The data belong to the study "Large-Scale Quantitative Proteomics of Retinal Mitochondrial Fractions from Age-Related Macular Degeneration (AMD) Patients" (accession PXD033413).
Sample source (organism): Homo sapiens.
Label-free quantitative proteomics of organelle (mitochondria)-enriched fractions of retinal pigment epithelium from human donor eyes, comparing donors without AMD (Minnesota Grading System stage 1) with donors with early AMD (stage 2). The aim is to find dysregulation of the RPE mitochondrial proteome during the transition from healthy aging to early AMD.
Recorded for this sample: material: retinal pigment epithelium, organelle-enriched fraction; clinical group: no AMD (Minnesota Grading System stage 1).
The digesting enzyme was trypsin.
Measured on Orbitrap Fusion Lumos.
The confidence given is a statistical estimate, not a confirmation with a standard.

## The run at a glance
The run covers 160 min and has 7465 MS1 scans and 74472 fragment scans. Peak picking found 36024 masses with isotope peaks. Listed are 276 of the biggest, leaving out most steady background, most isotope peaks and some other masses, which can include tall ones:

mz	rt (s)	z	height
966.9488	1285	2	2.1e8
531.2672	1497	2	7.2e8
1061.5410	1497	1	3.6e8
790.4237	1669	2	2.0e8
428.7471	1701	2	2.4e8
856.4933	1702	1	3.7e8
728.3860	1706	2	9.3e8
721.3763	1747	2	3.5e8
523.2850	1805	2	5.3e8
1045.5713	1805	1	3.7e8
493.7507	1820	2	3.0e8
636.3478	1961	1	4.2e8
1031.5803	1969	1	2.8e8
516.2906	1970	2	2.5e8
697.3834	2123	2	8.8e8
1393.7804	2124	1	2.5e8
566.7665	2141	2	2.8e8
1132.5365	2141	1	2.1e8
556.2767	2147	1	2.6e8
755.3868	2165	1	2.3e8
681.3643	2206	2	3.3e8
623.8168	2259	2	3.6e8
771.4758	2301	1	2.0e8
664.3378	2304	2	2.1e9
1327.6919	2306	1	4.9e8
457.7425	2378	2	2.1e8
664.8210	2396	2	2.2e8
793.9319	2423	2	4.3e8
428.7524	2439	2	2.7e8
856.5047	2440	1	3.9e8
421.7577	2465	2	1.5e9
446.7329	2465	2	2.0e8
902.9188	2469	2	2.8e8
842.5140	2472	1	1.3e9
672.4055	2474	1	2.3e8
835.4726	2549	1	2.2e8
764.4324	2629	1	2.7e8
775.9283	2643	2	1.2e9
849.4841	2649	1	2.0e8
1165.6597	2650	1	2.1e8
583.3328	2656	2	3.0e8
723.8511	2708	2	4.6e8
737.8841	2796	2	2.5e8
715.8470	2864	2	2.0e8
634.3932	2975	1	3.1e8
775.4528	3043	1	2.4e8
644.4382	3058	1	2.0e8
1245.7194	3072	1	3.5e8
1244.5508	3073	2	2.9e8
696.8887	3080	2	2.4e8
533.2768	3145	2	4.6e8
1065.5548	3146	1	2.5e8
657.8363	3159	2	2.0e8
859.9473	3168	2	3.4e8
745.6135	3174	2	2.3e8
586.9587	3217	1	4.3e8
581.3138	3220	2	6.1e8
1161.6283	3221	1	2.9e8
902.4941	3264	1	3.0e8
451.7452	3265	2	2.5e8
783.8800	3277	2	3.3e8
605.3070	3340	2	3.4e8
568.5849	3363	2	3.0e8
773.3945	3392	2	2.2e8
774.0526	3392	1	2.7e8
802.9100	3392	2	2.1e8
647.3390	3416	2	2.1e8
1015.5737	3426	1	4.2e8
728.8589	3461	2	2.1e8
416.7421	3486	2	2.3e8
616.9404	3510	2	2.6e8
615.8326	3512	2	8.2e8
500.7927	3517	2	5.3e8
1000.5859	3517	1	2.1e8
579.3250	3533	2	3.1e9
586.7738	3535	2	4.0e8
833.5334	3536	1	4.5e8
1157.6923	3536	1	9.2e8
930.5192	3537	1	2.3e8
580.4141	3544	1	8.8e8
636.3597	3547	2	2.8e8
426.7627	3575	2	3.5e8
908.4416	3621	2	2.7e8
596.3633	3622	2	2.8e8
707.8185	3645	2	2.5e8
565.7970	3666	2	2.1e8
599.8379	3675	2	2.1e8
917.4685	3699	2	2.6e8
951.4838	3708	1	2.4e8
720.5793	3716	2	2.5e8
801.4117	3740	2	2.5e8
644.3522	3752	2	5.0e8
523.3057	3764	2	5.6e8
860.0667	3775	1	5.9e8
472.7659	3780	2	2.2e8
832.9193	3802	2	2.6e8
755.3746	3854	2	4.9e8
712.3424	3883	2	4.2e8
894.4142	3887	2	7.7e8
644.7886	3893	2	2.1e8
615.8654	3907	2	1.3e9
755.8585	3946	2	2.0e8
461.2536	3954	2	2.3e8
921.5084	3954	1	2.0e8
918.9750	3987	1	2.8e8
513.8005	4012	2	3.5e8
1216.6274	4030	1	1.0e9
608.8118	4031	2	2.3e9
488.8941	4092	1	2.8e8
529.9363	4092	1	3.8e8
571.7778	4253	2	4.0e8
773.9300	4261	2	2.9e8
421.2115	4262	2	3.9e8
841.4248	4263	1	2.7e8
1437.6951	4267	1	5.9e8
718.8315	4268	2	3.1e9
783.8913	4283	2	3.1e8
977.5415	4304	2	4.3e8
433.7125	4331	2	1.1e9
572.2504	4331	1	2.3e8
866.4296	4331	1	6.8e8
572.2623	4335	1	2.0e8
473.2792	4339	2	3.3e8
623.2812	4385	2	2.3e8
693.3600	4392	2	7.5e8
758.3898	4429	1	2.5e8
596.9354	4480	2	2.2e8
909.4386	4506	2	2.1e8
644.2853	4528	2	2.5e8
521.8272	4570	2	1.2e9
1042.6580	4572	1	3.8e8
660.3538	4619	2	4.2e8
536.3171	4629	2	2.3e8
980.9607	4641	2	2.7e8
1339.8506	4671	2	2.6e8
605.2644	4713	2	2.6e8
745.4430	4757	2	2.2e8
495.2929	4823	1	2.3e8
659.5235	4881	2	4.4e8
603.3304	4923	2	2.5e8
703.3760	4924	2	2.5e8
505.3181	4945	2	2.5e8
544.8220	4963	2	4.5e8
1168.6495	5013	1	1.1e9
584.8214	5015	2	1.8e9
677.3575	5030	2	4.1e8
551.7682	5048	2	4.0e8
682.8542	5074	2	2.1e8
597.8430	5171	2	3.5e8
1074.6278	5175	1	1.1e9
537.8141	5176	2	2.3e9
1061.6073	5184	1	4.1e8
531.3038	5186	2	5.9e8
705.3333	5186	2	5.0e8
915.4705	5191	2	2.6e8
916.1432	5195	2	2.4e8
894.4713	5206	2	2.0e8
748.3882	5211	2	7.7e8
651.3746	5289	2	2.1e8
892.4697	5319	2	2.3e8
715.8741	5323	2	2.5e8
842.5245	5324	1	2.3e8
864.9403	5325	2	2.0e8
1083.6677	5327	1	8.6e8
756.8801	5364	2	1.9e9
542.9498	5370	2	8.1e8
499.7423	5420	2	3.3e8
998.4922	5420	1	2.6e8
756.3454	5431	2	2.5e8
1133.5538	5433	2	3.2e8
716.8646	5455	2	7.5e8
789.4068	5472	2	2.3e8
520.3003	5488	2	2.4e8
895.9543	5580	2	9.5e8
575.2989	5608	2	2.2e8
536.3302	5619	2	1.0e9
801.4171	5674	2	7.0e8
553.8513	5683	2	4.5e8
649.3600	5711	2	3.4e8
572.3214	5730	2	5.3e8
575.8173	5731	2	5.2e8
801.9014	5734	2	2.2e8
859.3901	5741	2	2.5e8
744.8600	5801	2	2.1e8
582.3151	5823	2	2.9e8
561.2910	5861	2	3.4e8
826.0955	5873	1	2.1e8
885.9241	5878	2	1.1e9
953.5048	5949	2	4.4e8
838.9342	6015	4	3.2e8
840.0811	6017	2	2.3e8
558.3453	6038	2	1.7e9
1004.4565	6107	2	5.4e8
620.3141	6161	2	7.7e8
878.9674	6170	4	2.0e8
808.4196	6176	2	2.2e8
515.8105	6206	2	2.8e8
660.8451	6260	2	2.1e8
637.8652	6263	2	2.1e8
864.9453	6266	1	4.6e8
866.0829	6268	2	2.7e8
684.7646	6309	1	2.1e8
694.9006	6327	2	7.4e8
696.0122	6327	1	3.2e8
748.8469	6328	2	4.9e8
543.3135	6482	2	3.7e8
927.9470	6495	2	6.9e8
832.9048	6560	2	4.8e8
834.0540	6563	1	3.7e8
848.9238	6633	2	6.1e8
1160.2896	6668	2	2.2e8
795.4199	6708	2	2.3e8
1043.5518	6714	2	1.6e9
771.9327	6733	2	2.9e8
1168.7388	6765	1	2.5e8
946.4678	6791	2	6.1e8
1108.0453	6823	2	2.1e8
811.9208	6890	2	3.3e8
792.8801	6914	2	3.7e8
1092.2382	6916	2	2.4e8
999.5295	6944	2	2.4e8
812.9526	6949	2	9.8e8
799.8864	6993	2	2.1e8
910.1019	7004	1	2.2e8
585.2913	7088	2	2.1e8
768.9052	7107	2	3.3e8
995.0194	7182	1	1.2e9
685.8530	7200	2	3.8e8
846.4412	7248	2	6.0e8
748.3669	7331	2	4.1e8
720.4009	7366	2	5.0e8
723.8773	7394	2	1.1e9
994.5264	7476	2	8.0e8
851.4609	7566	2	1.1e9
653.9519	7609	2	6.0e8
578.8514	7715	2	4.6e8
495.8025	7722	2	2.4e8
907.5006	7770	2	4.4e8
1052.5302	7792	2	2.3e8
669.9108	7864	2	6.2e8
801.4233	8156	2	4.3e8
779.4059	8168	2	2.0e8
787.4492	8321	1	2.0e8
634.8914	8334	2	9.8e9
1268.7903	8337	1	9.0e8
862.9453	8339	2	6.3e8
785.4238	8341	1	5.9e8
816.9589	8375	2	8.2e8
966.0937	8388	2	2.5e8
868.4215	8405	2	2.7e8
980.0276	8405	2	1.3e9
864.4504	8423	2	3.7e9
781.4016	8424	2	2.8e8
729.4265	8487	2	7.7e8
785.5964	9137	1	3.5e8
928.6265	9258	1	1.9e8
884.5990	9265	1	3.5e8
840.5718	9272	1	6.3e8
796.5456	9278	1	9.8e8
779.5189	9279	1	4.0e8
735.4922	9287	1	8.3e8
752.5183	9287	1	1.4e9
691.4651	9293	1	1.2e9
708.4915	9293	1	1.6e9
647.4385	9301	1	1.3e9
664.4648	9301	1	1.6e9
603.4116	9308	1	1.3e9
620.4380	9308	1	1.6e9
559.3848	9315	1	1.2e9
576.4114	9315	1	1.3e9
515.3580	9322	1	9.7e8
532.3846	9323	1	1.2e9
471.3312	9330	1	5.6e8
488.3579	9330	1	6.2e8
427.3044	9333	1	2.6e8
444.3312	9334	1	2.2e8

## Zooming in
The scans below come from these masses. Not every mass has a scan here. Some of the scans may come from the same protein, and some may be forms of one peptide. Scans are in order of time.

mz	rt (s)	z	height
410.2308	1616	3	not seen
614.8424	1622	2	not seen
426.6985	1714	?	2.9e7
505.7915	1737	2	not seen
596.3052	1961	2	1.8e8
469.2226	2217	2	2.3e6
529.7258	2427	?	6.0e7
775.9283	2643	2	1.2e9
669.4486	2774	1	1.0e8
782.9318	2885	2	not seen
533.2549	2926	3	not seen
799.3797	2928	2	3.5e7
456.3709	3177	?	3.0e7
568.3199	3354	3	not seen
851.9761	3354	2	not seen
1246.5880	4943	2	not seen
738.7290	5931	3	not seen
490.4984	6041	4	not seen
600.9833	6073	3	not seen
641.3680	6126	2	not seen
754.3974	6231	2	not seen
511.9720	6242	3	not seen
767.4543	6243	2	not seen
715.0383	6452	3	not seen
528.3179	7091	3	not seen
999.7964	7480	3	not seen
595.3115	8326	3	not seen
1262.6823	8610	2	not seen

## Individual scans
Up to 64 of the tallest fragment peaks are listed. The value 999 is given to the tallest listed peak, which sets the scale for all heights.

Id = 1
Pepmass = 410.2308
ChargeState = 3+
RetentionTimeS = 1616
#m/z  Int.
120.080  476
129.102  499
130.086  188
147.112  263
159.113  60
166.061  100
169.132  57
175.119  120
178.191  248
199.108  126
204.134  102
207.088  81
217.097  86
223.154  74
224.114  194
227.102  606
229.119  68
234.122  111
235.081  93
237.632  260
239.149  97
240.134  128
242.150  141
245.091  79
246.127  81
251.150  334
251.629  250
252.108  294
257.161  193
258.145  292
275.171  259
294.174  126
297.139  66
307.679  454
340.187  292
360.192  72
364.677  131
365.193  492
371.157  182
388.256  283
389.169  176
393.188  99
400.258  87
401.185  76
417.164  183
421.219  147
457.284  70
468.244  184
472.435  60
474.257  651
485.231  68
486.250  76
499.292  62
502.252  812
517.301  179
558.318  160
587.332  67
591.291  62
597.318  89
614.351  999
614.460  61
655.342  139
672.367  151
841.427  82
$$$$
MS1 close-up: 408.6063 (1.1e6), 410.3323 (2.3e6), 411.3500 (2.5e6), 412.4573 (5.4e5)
Identified fragments:
- 129.102: y1-H2O
- 130.086: y1-NH3
- 147.112: y1
- 199.108: int PE-CO
- 223.154: a2
- 224.114: int HN-CO
- 227.102: int PE
- 242.150: int IQ
- 251.150: b2
- 251.629: b4^2
- 252.108: int HN
- 257.161: y2-H2O
- 258.145: y2-NH3
- 275.171: y2
- 307.679: y5^2
- 340.187: int LPE
- 365.193: b3
- 388.256: y3
- 389.169: int HNH
- 421.219: b7^2
- 468.244: int PEIQ
- 474.257: a4
- 499.292: y4-H2O
- 502.252: b4
- 517.301: y4
- 614.351: y5
- 841.427: b7
Peptide call: IHNHLPEIQK
Certainty: very strong
Other possibilities: nothing close

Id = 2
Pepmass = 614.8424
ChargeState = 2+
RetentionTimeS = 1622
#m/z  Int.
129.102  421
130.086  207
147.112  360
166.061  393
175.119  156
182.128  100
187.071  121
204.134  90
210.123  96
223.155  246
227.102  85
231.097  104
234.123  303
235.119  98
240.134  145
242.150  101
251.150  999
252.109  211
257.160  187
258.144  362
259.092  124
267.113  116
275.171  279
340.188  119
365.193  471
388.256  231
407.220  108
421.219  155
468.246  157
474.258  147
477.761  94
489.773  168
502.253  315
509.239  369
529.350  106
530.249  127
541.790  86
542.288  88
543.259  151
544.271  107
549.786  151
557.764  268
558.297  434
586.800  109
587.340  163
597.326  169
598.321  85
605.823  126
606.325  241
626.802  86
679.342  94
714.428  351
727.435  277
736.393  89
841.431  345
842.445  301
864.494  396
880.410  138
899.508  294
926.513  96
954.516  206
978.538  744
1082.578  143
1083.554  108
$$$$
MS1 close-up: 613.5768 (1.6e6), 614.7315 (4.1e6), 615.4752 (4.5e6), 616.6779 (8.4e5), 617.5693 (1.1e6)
Same neutral mass as scan 1, at another charge and at about the same time. Recurring here: that scan's b2, b3, b4, b7, b7^2, y1, y2 and y3.
Identified fragments:
- 129.102: y1-H2O
- 130.086: y1-NH3
- 147.112: y1
- 223.155: a2
- 227.102: int PE
- 242.150: int IQ
- 251.150: b2
- 252.109: int HN
- 257.160: y2-H2O
- 258.144: y2-NH3
- 275.171: y2
- 340.188: int LPE
- 365.193: b3
- 388.256: y3
- 421.219: b7^2
- 468.246: int PEIQ
- 474.258: a4
- 477.761: b8^2
- 489.773: y8^2
- 502.253: b4
- 541.790: b9^2
- 542.288: b9^2 iso1
- 549.786: y9-NH3^2
- 558.297: y9^2
- 597.326: b5-H2O
- 606.325: precursor-NH3^2
- 727.435: y6
- 841.431: b7
- 864.494: y7
- 954.516: b8
- 978.538: y8
- 1082.578: b9
Peptide call: IHNHLPEIQK
Certainty: very strong
Other possibilities: nothing close

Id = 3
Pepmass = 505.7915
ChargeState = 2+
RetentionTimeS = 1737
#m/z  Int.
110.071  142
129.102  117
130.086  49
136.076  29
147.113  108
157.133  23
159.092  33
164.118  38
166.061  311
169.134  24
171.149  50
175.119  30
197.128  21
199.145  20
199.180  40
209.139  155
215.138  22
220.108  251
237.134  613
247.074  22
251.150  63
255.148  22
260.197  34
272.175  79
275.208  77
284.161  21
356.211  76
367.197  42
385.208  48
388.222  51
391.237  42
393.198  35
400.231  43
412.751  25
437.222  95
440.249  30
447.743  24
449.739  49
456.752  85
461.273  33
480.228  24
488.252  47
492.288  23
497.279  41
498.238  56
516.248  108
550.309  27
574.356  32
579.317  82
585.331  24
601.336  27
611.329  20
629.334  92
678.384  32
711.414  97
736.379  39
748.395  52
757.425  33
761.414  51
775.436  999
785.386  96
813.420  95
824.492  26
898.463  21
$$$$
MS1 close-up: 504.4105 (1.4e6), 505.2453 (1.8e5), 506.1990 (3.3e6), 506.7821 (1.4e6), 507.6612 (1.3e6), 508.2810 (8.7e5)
Identified fragments:
- 110.071: immonium H
- 129.102: y1-H2O
- 130.086: y1-NH3
- 147.113: y1
- 159.092: immonium W
- 272.175: a2
- 275.208: y2
- 356.211: y6^2
- 412.751: y7^2
- 461.273: y4
- 497.279: precursor-NH3^2
- 550.309: b4
- 574.356: y5
- 711.414: y6
- 736.379: b6
- 824.492: y7
Peptide call: WLHIADKK
Certainty: strong
Other possibilities: nothing close

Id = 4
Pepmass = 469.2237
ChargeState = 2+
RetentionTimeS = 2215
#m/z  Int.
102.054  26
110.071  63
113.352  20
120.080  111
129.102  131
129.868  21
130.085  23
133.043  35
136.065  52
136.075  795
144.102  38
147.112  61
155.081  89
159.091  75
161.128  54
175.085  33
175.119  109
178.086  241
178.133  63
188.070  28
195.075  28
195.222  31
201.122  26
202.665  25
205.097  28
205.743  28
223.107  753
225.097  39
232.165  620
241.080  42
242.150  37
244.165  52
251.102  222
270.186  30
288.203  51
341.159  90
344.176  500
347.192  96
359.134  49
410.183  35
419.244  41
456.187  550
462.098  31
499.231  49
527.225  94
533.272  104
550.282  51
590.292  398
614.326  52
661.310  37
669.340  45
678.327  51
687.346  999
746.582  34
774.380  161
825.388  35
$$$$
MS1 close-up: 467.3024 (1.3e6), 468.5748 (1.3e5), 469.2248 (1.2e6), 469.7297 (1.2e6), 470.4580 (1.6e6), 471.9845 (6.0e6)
Identified fragments: no assignments
Peptide call: none found

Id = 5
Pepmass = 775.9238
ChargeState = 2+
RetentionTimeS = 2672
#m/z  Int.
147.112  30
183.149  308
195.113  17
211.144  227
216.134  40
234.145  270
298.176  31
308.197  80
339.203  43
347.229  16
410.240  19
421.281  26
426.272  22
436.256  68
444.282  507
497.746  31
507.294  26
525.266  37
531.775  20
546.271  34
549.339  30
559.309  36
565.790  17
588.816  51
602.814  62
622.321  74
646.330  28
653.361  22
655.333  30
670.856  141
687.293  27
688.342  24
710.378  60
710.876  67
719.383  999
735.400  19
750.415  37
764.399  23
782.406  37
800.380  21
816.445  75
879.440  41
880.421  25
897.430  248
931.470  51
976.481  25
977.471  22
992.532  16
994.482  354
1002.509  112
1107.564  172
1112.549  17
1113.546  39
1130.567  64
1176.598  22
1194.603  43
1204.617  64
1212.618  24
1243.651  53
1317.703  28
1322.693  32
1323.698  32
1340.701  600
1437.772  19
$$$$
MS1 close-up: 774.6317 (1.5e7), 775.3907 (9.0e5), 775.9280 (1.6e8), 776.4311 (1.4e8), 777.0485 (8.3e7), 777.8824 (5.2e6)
Identified fragments:
- 147.112: y1
- 183.149: a2
- 195.113: int PP
- 211.144: b2
- 216.134: y2-H2O
- 234.145: y2
- 298.176: int PIS
- 308.197: b3
- 339.203: int PLQ
- 347.229: y3
- 410.240: int PLQA
- 421.281: b4
- 426.272: y4-H2O
- 436.256: int PPLQ
- 444.282: y4
- 507.294: int PPLQA
- 525.266: int PLQAD
- 549.339: b5
- 559.309: y5
- 565.790: y10^2
- 602.814: b11^2
- 622.321: int PPLQAD
- 653.361: int PLQADK
- 670.856: y12^2
- 710.378: y13-H2O^2
- 710.876: y13-H2O^2 iso1
- 719.383: y13^2
- 735.400: b7
- 816.445: y7
- 931.470: y8
- 992.532: b9
- 1002.509: y9
- 1107.564: b10
- 1112.549: y10-H2O
- 1113.546: y10-NH3
- 1130.567: y10
- 1204.617: b11
- 1243.651: y11
- 1317.703: b12
- 1322.693: y12-H2O
- 1323.698: y12-H2O iso1
- 1340.701: y12
Peptide call: IPPLQADKEDPISK
Certainty: very strong
Other possibilities: nothing close

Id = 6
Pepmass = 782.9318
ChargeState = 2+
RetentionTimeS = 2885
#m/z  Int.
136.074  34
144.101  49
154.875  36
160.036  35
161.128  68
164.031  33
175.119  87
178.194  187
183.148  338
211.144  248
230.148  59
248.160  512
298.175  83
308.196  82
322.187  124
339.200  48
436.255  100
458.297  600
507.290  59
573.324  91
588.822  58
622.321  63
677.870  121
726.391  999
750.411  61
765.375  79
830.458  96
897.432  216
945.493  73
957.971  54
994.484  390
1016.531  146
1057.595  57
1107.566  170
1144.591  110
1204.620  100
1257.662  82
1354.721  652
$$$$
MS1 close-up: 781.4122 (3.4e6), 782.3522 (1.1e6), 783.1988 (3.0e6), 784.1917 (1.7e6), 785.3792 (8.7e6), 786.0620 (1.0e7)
Identified fragments: no assignments
Peptide call: unknown

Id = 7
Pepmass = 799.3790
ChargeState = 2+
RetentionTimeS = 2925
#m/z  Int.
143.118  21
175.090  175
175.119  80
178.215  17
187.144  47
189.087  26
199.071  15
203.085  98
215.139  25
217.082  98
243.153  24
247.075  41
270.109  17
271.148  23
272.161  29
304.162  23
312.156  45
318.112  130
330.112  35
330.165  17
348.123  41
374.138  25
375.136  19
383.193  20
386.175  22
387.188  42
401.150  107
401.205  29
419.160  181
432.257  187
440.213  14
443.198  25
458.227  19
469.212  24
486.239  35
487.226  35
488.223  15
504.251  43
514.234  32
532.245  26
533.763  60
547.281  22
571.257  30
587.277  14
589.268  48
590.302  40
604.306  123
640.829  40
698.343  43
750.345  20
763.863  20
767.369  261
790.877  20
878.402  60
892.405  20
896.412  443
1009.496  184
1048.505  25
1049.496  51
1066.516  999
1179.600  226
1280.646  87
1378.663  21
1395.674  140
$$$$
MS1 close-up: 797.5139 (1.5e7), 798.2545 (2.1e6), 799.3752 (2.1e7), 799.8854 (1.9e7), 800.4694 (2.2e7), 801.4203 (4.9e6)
Identified fragments:
- 175.090: a2
- 175.119: y1
- 187.144: int TL-CO
- 189.087: int DT-CO
- 199.071: int DT-H2O
- 203.085: b2
- 215.139: int TL
- 217.082: int DT
- 247.075: int MD
- 272.161: int TLG
- 304.162: y2
- 312.156: int DTL-H2O
- 318.112: b3
- 330.112: int MDT-H2O
- 330.165: int DTL
- 348.123: int MDT
- 387.188: int DTLG
- 401.150: b4-H2O
- 419.160: b4
- 432.257: y3
- 504.251: a5
- 514.234: b5-H2O
- 532.245: b5
- 533.763: y9^2
- 547.281: y4
- 571.257: b6-H2O
- 587.277: y5-NH3
- 589.268: b6
- 590.302: y10^2
- 604.306: y5
- 640.829: y11^2
- 698.343: y12^2
- 750.345: y6-NH3
- 763.863: y13^2
- 767.369: y6
- 878.402: y7-H2O
- 896.412: y7
- 1009.496: y8
- 1048.505: y9-H2O
- 1049.496: y9-NH3
- 1066.516: y9
- 1179.600: y10
- 1280.646: y11
- 1395.674: y12
Peptide call: AMDTLGIEYGDKER
Certainty: very strong
Other possibilities: nothing close

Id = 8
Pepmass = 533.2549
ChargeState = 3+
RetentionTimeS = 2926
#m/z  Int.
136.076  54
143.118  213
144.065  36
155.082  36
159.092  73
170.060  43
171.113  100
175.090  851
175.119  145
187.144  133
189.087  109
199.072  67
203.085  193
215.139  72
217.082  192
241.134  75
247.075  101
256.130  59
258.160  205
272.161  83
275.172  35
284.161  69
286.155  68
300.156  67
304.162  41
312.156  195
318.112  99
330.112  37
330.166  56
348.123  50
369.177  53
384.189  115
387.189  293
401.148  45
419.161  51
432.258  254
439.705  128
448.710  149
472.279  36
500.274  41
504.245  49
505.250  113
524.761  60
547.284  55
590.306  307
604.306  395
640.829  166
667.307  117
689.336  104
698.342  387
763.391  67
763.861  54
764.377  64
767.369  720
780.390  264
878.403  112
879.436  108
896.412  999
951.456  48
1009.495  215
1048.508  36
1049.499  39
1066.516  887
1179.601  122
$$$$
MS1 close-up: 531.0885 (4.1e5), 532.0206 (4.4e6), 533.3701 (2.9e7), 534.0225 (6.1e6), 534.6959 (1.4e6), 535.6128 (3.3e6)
Same neutral mass as scan 7, in a different charge state and at about the same time. The peaks in common include that scan's y7, y8, y9, y10, y10^2, y11^2, y12^2 and y13^2.
Identified fragments:
- 136.076: immonium Y
- 143.118: int LG-CO
- 171.113: int LG
- 175.090: a2
- 175.119: y1
- 187.144: int TL-CO
- 189.087: int DT-CO
- 199.072: int DT-H2O
- 203.085: b2
- 215.139: int TL
- 217.082: int DT
- 247.075: int MD
- 272.161: int TLG
- 286.155: y2-H2O
- 300.156: int GIE
- 304.162: y2
- 312.156: int DTL-H2O
- 318.112: b3
- 330.112: int MDT-H2O
- 330.166: int DTL
- 348.123: int MDT
- 384.189: y6^2
- 387.189: int DTLG
- 401.148: b4-H2O
- 419.161: b4
- 432.258: y3
- 439.705: y7-H2O^2
- 448.710: y7^2
- 505.250: y8^2
- 524.761: y9-H2O^2
- 547.284: y4
- 590.306: y10^2
- 604.306: y5
- 640.829: y11^2
- 689.336: y12-H2O^2
- 698.342: y12^2
- 763.861: y13^2
- 767.369: y6
- 878.403: y7-H2O
- 896.412: y7
- 1009.495: y8
- 1048.508: y9-H2O
- 1049.499: y9-NH3
- 1066.516: y9
- 1179.601: y10
Peptide call: AMDTLGIEYGDKER
Certainty: very strong
Other possibilities: nothing close

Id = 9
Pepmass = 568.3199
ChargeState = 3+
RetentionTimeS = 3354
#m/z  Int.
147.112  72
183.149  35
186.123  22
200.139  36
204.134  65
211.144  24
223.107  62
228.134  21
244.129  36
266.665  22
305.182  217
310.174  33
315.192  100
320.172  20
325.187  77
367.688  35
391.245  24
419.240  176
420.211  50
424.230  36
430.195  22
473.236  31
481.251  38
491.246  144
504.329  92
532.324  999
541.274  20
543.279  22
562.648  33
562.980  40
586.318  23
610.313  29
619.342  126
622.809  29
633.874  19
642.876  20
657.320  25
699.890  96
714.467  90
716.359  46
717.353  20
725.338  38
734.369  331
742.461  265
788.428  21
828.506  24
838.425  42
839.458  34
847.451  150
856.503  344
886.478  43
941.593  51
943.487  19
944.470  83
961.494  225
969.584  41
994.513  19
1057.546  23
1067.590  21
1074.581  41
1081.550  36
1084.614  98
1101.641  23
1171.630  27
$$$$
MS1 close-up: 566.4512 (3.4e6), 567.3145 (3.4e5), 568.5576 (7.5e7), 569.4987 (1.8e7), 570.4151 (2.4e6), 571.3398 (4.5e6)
Identified fragments:
- 147.112: y1
- 183.149: int LP-CO
- 186.123: y2-H2O
- 200.139: int KA
- 204.134: y2
- 211.144: int LP
- 228.134: int LN
- 244.129: int DK
- 266.665: b4^2
- 305.182: y3
- 310.174: y6^2
- 315.192: b5^2
- 320.172: b2
- 325.187: int PLN
- 367.688: y7^2
- 391.245: a3
- 419.240: b3
- 420.211: y4
- 424.230: y8^2
- 430.195: int DKAD
- 473.236: y5-H2O
- 481.251: y9^2
- 491.246: y5
- 504.329: a4
- 532.324: b4
- 562.648: precursor-NH3^3
- 562.980: precursor-NH3^3 iso1
- 586.318: y11^2
- 619.342: y6
- 699.890: b12^2
- 714.467: a6
- 716.359: y7-H2O
- 734.369: y7
- 742.461: b6
- 828.506: a7
- 847.451: y8
- 856.503: b7
- 941.593: a8
- 943.487: y9-H2O
- 944.470: y9-NH3
- 961.494: y9
- 969.584: b8
- 1057.546: y10-NH3
- 1067.590: b9-NH3
- 1074.581: y10
- 1084.614: b9
- 1171.630: y11
Peptide call: RYVLPLNIDKADTGK
Certainty: very strong
Other possibilities: nothing close
Probably mixed in: AGQTTYSGVIDC(+57.02)FRK (3+), giving y4 610.313, y5 725.338, y6 838.425, y8 994.513, y9 1081.550

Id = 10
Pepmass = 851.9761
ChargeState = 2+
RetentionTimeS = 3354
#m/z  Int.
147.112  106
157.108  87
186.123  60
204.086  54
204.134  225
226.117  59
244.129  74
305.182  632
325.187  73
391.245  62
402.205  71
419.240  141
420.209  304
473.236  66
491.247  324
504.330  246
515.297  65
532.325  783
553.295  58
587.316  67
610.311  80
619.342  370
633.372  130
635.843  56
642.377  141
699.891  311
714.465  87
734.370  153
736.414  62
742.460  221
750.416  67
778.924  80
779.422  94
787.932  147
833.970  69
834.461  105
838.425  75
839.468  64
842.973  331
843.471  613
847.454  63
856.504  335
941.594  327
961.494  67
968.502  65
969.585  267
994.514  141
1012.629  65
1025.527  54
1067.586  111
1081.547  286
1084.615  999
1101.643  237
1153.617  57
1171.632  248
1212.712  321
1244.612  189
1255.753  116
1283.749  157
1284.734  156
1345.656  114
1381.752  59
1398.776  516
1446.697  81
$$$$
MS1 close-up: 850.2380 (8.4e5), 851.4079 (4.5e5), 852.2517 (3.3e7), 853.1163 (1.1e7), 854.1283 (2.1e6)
Same neutral mass as scan 9, in a different charge state and at about the same time. Recurring here: that scan's y3, y4, y5, y6, y7, y8, y9 and y11.
Identified fragments:
- 147.112: y1
- 186.123: y2-H2O
- 204.134: y2
- 244.129: int DK
- 305.182: y3
- 325.187: int PLN
- 391.245: a3
- 419.240: b3
- 420.209: y4
- 473.236: y5-H2O
- 491.247: y5
- 504.330: a4
- 515.297: b4-NH3
- 532.325: b4
- 553.295: int PLNID
- 619.342: y6
- 633.372: b11-H2O^2
- 642.377: b11^2
- 699.891: b12^2
- 714.465: a6
- 734.370: y7
- 742.460: b6
- 750.416: b13^2
- 778.924: b14^2
- 779.422: b14^2 iso1
- 842.973: precursor-H2O^2
- 843.471: precursor-NH3^2
- 847.454: y8
- 856.504: b7
- 941.594: a8
- 961.494: y9
- 969.585: b8
- 1067.586: b9-NH3
- 1084.615: b9
- 1153.617: y11-H2O
- 1171.632: y11
- 1212.712: b10
- 1255.753: a11
- 1283.749: b11
- 1381.752: b12-NH3
- 1398.776: b12
Peptide call: RYVLPLNIDKADTGK
Certainty: very strong
Other possibilities: nothing close
Probably mixed in: AGQTTYSGVIDC(+57.02)FRK (2+), giving y4 610.311, y6 838.425, y8 994.514, y9 1081.547, y10 1244.612, y11 1345.656, y12 1446.697

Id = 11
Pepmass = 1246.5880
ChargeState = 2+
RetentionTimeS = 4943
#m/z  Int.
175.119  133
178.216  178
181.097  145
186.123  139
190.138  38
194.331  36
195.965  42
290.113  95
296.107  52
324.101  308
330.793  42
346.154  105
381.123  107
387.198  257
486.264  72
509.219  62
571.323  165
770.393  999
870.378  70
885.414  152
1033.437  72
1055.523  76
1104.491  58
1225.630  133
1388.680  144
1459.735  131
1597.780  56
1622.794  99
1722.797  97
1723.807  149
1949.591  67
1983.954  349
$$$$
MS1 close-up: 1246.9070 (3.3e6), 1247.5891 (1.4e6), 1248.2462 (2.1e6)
Identified fragments:
- 175.119: y1
- 186.123: int GK
- 296.107: a2
- 324.101: b2
- 346.154: int C(+57.02)GK
- 381.123: b3
- 387.198: y3
- 486.264: y4
- 509.219: b4
- 770.393: y6
- 870.378: b7
- 885.414: y7
- 1033.437: b8
- 1055.523: y9
- 1104.491: b9
- 1225.630: y11
- 1388.680: y12
- 1459.735: y13
- 1622.794: y14
- 1722.797: b15
- 1723.807: b15 iso1
- 1983.954: y17
Peptide call: YC(+57.02)GKPYTYAYGLGLN(+0.98)HFVPDR
Certainty: very strong
Other possibilities: nothing close

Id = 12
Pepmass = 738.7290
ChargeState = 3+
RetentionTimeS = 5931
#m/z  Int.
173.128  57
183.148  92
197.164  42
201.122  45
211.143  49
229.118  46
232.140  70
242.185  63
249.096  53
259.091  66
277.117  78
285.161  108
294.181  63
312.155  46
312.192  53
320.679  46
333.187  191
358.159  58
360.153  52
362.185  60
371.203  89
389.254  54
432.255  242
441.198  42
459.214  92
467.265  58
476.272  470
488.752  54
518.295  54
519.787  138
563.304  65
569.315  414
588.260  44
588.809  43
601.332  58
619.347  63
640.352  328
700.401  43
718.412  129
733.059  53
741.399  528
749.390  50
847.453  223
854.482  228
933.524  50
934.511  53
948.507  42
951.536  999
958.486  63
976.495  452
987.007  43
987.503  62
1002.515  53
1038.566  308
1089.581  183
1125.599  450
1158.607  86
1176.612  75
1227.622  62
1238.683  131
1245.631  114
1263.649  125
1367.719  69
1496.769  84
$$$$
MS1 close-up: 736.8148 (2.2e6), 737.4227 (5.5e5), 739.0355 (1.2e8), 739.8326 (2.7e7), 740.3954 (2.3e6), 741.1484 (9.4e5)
Identified fragments:
- 173.128: int TV-CO
- 183.148: int PL-CO
- 201.122: int TV
- 211.143: int PL
- 229.118: int VE
- 232.140: y2
- 242.185: b2
- 259.091: int EE
- 277.117: int FE
- 285.161: y5^2
- 294.181: int PLT-H2O
- 312.192: int PLT
- 320.679: y6^2
- 333.187: y3
- 358.159: int VEE
- 371.203: y7^2
- 389.254: b3
- 432.255: y4
- 467.265: y9-H2O^2
- 476.272: y9^2
- 488.752: b8^2
- 518.295: b4
- 519.787: y10^2
- 563.304: y11^2
- 569.315: y5
- 588.809: b10^2
- 601.332: b5-H2O
- 619.347: b5
- 640.352: y6
- 700.401: b6-H2O
- 718.412: b6
- 733.059: precursor-NH3^3
- 741.399: y7
- 847.453: b7
- 854.482: y8
- 933.524: y9-H2O
- 934.511: y9-NH3
- 948.507: a8
- 951.536: y9
- 958.486: b8-H2O
- 976.495: b8
- 987.007: y18^2
- 987.503: y18^2 iso1
- 1038.566: y10
- 1089.581: b9
- 1125.599: y11
- 1158.607: b10-H2O
- 1176.612: b10
- 1238.683: y12
- 1245.631: b11-H2O
- 1263.649: b11
- 1367.719: y13
- 1496.769: y14
Peptide call: KLFETVEELSSPLTAHVTGR
Certainty: very strong
Other possibilities: nothing close

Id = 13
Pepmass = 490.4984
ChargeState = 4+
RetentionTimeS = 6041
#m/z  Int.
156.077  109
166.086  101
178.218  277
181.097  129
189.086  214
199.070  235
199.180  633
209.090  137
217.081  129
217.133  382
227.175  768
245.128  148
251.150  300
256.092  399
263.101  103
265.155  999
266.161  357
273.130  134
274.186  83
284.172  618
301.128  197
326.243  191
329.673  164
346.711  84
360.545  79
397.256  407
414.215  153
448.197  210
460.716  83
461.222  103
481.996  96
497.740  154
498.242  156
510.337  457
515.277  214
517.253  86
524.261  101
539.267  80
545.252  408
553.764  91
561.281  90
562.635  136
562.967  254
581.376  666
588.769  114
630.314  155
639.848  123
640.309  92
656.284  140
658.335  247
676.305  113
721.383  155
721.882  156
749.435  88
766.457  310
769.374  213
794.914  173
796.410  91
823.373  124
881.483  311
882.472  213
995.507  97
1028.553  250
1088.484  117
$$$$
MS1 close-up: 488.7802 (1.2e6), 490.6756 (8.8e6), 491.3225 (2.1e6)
Identified fragments:
- 256.092: b3-H2O
- 266.161: y2-H2O
- 284.172: y2
- 346.711: y6-NH3^2
- 397.256: y3
- 414.215: int YHL
- 448.197: int FYH
- 510.337: y4
- 545.252: int PFYH
- 561.281: int FYHL
- 562.635: y14^3
- 562.967: y14^3 iso1
- 581.376: y5
- 639.848: y11^2
- 658.335: int PFYHL
- 721.383: y12^2
- 721.882: y12^2 iso1
- 749.435: y7-NH3
- 766.457: y7
- 794.914: y13^2
- 881.483: y8
- 1028.553: y9
Peptide call: GSEPFYHLFDGQALLHK
Certainty: very strong
Other possibilities: nothing close

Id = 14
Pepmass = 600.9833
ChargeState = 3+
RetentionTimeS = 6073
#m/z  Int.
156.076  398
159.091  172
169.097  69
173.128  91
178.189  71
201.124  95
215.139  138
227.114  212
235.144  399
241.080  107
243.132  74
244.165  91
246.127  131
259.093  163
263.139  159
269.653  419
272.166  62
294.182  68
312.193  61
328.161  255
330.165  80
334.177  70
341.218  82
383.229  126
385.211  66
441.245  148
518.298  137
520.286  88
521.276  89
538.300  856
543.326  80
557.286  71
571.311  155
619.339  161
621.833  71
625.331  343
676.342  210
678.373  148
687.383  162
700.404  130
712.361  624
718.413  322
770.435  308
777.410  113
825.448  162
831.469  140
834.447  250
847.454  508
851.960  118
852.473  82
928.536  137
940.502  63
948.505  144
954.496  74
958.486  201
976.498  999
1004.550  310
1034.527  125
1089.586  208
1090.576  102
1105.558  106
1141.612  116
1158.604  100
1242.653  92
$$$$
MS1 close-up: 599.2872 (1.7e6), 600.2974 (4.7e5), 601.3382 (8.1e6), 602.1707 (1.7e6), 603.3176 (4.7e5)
Against scan 12, the neutral mass is about 413.24 Da lighter. Recurring here: that scan's b4, b5, b6, b7, b8 and b9. Moved by the same mass: that scan's y5 to 156.076 (y1 here), y6 to 227.114 (y2 here), y7 to 328.161 (y3 here), y8 to 441.245 (y4 here), y9 to 538.300 (y5 here).
Identified fragments:
- 156.076: y1
- 173.128: int TV-CO
- 201.124: int TV
- 215.139: int LT
- 227.114: y2
- 241.080: int EE-H2O
- 243.132: int EL
- 259.093: int EE
- 269.653: y5^2
- 294.182: int PLT-H2O
- 312.193: int PLT
- 328.161: y3
- 330.165: int ETV
- 383.229: int PLTA
- 441.245: y4
- 518.298: b4
- 520.286: y5-H2O
- 538.300: y5
- 619.339: b5
- 625.331: y6
- 700.404: b6-H2O
- 712.361: y7
- 718.413: b6
- 825.448: y8
- 847.454: b7
- 948.505: a8
- 954.496: y9
- 958.486: b8-H2O
- 976.498: b8
- 1089.586: b9
- 1158.604: b10-H2O
Peptide call: KLFETVEELSSPLTAH
Certainty: very strong
Other possibilities: nothing close

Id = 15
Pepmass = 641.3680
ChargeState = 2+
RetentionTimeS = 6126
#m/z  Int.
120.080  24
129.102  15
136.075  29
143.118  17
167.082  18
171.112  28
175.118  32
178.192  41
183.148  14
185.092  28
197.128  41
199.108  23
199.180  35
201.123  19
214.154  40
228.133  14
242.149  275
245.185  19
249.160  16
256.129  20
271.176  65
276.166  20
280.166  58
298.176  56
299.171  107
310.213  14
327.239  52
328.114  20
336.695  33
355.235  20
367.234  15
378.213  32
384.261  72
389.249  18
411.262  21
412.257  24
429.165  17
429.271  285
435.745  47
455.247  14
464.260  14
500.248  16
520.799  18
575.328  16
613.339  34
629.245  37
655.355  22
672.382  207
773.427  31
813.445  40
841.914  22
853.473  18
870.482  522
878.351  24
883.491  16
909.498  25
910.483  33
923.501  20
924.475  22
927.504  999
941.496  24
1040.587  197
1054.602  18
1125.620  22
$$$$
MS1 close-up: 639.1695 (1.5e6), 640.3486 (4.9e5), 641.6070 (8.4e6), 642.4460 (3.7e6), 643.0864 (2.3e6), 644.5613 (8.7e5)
Identified fragments:
- 143.118: int GI-CO
- 171.112: int GI
- 175.118: y1
- 199.108: int PT
- 214.154: a3
- 242.149: b3
- 256.129: int GPT
- 276.166: y2
- 327.239: a4
- 355.235: b4
- 378.213: y6-H2O^2
- 384.261: a5
- 389.249: y3
- 412.257: b5
- 435.745: y7^2
- 455.247: y8-H2O^2
- 464.260: y8^2
- 520.799: y9^2
- 575.328: y4
- 655.355: y5-NH3
- 672.382: y5
- 773.427: y6
- 870.482: y7
- 909.498: y8-H2O
- 910.483: y8-NH3
- 927.504: y8
- 1040.587: y9
Peptide call: AGIIGPTPWLTR
Certainty: very strong
Other possibilities: nothing close

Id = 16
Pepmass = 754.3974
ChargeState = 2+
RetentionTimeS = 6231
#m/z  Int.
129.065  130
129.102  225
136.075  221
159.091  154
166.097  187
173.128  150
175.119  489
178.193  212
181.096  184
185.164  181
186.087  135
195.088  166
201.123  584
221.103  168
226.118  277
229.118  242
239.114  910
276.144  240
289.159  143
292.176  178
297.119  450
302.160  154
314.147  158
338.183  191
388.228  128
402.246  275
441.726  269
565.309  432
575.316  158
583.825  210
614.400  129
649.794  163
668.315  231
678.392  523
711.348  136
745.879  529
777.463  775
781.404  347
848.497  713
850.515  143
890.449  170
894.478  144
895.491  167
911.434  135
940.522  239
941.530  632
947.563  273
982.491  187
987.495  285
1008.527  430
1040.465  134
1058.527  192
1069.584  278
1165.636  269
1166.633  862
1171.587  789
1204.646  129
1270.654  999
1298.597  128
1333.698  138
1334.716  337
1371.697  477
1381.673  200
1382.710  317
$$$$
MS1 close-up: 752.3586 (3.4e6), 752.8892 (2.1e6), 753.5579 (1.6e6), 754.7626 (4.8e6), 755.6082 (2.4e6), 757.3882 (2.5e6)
Identified fragments:
- 136.075: immonium Y
- 175.119: y1
- 201.123: a2
- 229.118: b2
- 289.159: y2
- 388.228: y3
- 614.400: y5
- 745.879: precursor-NH3^2
- 777.463: y6
- 940.522: y7
- 1165.636: y9
- 1333.698: b11
Peptide call: DLNPQYYLLVNR
Certainty: very strong
Other possibilities: nothing close

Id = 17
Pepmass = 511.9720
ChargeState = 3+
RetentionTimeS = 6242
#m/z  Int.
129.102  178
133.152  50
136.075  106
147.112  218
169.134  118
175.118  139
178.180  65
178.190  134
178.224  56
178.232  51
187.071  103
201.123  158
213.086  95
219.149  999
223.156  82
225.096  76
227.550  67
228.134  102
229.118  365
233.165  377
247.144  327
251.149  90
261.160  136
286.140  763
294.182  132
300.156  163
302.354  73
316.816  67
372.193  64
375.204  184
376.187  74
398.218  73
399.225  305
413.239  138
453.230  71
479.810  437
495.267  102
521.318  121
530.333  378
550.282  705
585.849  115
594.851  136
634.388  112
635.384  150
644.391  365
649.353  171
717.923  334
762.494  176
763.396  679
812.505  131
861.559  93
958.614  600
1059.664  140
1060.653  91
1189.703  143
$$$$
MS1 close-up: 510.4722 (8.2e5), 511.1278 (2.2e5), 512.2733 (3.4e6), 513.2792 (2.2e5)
Identified fragments:
- 129.102: y1-H2O
- 147.112: y1
- 201.123: int VE-CO
- 219.149: a2
- 228.134: int IN
- 229.118: int VE
- 247.144: b2
- 261.160: y4^2
- 294.182: y2
- 375.204: int NLF
- 376.187: int FVE
- 479.810: y8^2
- 521.318: y4
- 530.333: y9^2
- 585.849: y10-H2O^2
- 594.851: y10^2
- 634.388: y5
- 635.384: y11-H2O^2
- 644.391: y11^2
- 717.923: y12^2
- 762.494: y6
- 861.559: y7
- 958.614: y8
- 1059.664: y9
Peptide call: VFVETPVKINLFK
Certainty: very strong
Other possibilities: nothing close

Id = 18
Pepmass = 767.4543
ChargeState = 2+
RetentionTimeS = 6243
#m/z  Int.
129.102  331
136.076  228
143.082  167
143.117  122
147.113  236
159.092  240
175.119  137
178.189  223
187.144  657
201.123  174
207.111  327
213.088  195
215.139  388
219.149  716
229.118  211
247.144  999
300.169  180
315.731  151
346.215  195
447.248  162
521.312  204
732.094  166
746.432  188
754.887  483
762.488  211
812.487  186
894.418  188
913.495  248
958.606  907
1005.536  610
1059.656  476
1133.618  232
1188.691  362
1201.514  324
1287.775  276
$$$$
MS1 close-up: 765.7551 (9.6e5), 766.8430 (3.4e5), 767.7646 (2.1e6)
The same neutral mass as scan 17, at another charge and at about the same time. Shared peaks include that scan's b2, y1, y4, y6, y8 and y9.
Identified fragments:
- 129.102: y1-H2O
- 147.113: y1
- 201.123: int VE-CO
- 219.149: a2
- 229.118: int VE
- 247.144: b2
- 346.215: b3
- 521.312: y4
- 762.488: y6
- 958.606: y8
- 1059.656: y9
- 1188.691: y10
- 1287.775: y11
Peptide call: VFVETPVKINLFK
Certainty: very strong
Other possibilities: nothing close

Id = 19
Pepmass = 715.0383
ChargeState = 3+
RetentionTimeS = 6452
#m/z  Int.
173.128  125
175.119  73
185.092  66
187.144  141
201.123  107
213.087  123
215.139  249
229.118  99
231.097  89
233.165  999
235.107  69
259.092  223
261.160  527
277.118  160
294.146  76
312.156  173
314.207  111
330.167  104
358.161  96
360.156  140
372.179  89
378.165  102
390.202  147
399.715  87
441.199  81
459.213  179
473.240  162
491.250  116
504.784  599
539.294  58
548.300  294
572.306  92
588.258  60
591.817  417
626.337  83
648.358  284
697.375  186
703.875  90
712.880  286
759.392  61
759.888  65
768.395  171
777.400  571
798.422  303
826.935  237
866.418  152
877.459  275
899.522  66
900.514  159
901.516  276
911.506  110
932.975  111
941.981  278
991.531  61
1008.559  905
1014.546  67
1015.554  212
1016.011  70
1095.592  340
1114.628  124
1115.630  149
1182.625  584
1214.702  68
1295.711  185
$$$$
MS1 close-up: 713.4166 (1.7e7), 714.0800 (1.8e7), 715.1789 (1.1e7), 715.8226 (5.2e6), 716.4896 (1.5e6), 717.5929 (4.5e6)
Identified fragments:
- 173.128: int TV-CO
- 175.119: y1
- 185.092: int SP
- 187.144: int LT-CO
- 201.123: int TV
- 213.087: int ET-H2O
- 215.139: int LT
- 229.118: int VE
- 231.097: int ET
- 233.165: a2
- 259.092: int EE
- 261.160: b2
- 277.118: int FE
- 312.156: int ETV-H2O
- 330.167: int ETV
- 358.161: int VEE
- 360.156: int FET-H2O
- 372.179: int EEL
- 378.165: int FET
- 390.202: b3
- 399.715: y7^2
- 473.240: b4-H2O
- 491.250: b4
- 504.784: y9^2
- 539.294: y10-H2O^2
- 548.300: y10^2
- 572.306: b5-H2O
- 591.817: y11^2
- 626.337: y5
- 648.358: y12^2
- 697.375: y6
- 703.875: y13-H2O^2
- 712.880: y13^2
- 768.395: y14-H2O^2
- 777.400: y14^2
- 798.422: y7
- 826.935: y15^2
- 877.459: y16^2
- 911.506: y8
- 932.975: y17-H2O^2
- 941.981: y17^2
- 991.531: y9-NH3
- 1008.559: y9
- 1095.592: y10
- 1182.625: y11
- 1295.711: y12
Peptide call: LFETVEELSSPLTAH(+57.02)VTGR
Certainty: moderate
Other possibilities: nothing close

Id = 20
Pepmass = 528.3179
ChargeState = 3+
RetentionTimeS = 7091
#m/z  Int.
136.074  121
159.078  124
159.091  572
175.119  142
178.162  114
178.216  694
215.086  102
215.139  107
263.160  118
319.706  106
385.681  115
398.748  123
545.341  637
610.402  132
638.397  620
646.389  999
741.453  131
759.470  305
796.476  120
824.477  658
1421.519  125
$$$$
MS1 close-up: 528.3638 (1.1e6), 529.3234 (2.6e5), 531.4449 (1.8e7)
Identified fragments:
- 159.078: b2
- 159.091: immonium W
- 175.119: y1
- 215.139: int LT
- 263.160: b5^2
- 319.706: b6^2
- 545.341: y5
- 610.402: a6
- 638.397: b6
- 646.389: y6
- 741.453: y13^2
- 759.470: y7
- 824.477: b7
Peptide call: TGRIPLWLTGSLLR
Certainty: very strong
Other possibilities: nothing close

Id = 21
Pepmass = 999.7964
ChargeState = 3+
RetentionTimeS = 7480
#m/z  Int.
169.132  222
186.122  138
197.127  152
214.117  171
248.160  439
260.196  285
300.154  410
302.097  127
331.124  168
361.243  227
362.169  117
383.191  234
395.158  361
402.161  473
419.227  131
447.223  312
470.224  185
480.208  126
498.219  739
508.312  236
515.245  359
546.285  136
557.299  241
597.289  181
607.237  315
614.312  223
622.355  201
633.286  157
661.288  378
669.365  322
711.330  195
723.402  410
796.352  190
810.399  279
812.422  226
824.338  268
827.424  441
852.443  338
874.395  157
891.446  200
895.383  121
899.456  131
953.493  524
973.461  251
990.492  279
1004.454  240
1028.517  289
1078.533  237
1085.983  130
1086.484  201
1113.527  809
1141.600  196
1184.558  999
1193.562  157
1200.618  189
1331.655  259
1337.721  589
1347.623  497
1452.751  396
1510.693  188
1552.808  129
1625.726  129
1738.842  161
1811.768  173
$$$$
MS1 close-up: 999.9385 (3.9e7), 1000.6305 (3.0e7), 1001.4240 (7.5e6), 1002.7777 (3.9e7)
Identified fragments:
- 169.132: int PV-CO
- 186.122: int VN-CO
- 197.127: int PV
- 214.117: int VN
- 248.160: y2
- 302.097: int GED
- 331.124: b3
- 361.243: y3
- 383.191: int PVGE
- 402.161: b4
- 498.219: b5-NH3
- 508.312: y4
- 515.245: b5
- 597.289: b6-NH3
- 614.312: b6
- 622.355: y5
- 711.330: b7-NH3
- 723.402: y6
- 810.399: b8-NH3
- 827.424: b8
- 852.443: y7
- 953.493: y8
- 973.461: b9-NH3
- 990.492: b9
- 1004.454: y17^2
- 1085.983: y18^2
- 1086.484: y18^2 iso1
- 1113.527: y9
- 1184.558: y10
- 1347.623: y11
- 1510.693: y12
- 1625.726: y13
- 1811.768: y15
Peptide call: TDNALVNVYPVGEDYYAC(+57.02)TETNFITK
Certainty: very strong
Other possibilities: nothing close

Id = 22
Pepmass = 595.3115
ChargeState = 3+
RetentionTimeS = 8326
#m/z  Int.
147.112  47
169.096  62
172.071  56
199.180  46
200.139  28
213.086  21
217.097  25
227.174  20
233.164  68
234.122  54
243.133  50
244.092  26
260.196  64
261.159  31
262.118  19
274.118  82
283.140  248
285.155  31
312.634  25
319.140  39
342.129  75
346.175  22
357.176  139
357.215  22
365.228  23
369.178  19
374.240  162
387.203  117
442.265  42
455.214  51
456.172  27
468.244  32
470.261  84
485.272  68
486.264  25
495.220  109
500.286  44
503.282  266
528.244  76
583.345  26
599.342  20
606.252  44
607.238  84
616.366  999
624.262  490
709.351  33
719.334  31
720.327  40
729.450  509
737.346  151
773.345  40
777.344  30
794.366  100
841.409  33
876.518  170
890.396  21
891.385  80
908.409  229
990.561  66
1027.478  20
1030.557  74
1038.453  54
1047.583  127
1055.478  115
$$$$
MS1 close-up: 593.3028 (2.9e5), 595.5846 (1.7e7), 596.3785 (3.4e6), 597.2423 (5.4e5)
Identified fragments: no assignments
Peptide call: no confident match

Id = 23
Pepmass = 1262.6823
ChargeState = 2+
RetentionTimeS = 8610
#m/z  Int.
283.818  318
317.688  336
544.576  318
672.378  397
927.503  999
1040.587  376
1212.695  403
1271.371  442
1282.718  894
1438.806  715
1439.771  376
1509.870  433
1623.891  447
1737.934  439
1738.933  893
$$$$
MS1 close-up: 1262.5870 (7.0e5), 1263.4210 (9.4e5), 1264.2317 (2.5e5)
Identified fragments: no assignments
Peptide call: unidentified

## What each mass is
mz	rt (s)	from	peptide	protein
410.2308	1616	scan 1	IHNHLPEIQK	OXA1L
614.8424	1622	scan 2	IHNHLPEIQK	OXA1L
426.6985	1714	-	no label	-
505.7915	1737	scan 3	WLHIADKK	RPE65
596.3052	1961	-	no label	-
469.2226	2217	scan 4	no label	-
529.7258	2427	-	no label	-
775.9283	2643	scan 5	IPPLQADKEDPISK	RPE65
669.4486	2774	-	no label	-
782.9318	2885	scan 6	no label	-
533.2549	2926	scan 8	AMDTLGIEYGDKER	GNAO1
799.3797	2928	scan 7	AMDTLGIEYGDKER	GNAO1
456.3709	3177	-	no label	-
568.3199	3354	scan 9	RYVLPLNIDKADTGK	RPE65
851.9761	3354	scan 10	RYVLPLNIDKADTGK	RPE65
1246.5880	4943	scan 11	YC(+57.02)GKPYTYAYGLGLN(+0.98)HFVPDR	RPE65
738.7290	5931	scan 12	KLFETVEELSSPLTAHVTGR	RPE65
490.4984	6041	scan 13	GSEPFYHLFDGQALLHK	RPE65
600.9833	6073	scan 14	KLFETVEELSSPLTAH	RPE65
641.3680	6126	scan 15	AGIIGPTPWLTR	RDH5
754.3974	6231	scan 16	DLNPQYYLLVNR	KIFBP
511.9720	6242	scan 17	VFVETPVKINLFK	RPE65
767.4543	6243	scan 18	VFVETPVKINLFK	RPE65
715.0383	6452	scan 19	LFETVEELSSPLTAH(+57.02)VTGR (uncertain)	RPE65, if the peptide is right
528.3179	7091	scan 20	TGRIPLWLTGSLLR	RPE65
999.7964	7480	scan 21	TDNALVNVYPVGEDYYAC(+57.02)TETNFITK	RPE65
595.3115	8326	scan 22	no label	-
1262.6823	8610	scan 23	no label	-

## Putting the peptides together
- Scans 3, 5, 9, 10, 11, 12, 13, 14, 17, 18, 20 and 21: 10 peptides of Retinoid isomerohydrolase (RPE65, Q16518). These scans cover residues 14-44, 53-69, 129-154, 209-222, 251-263, 288-295, 367-381 and 426-446 of its 533 residues. Scan 19 may belong here too.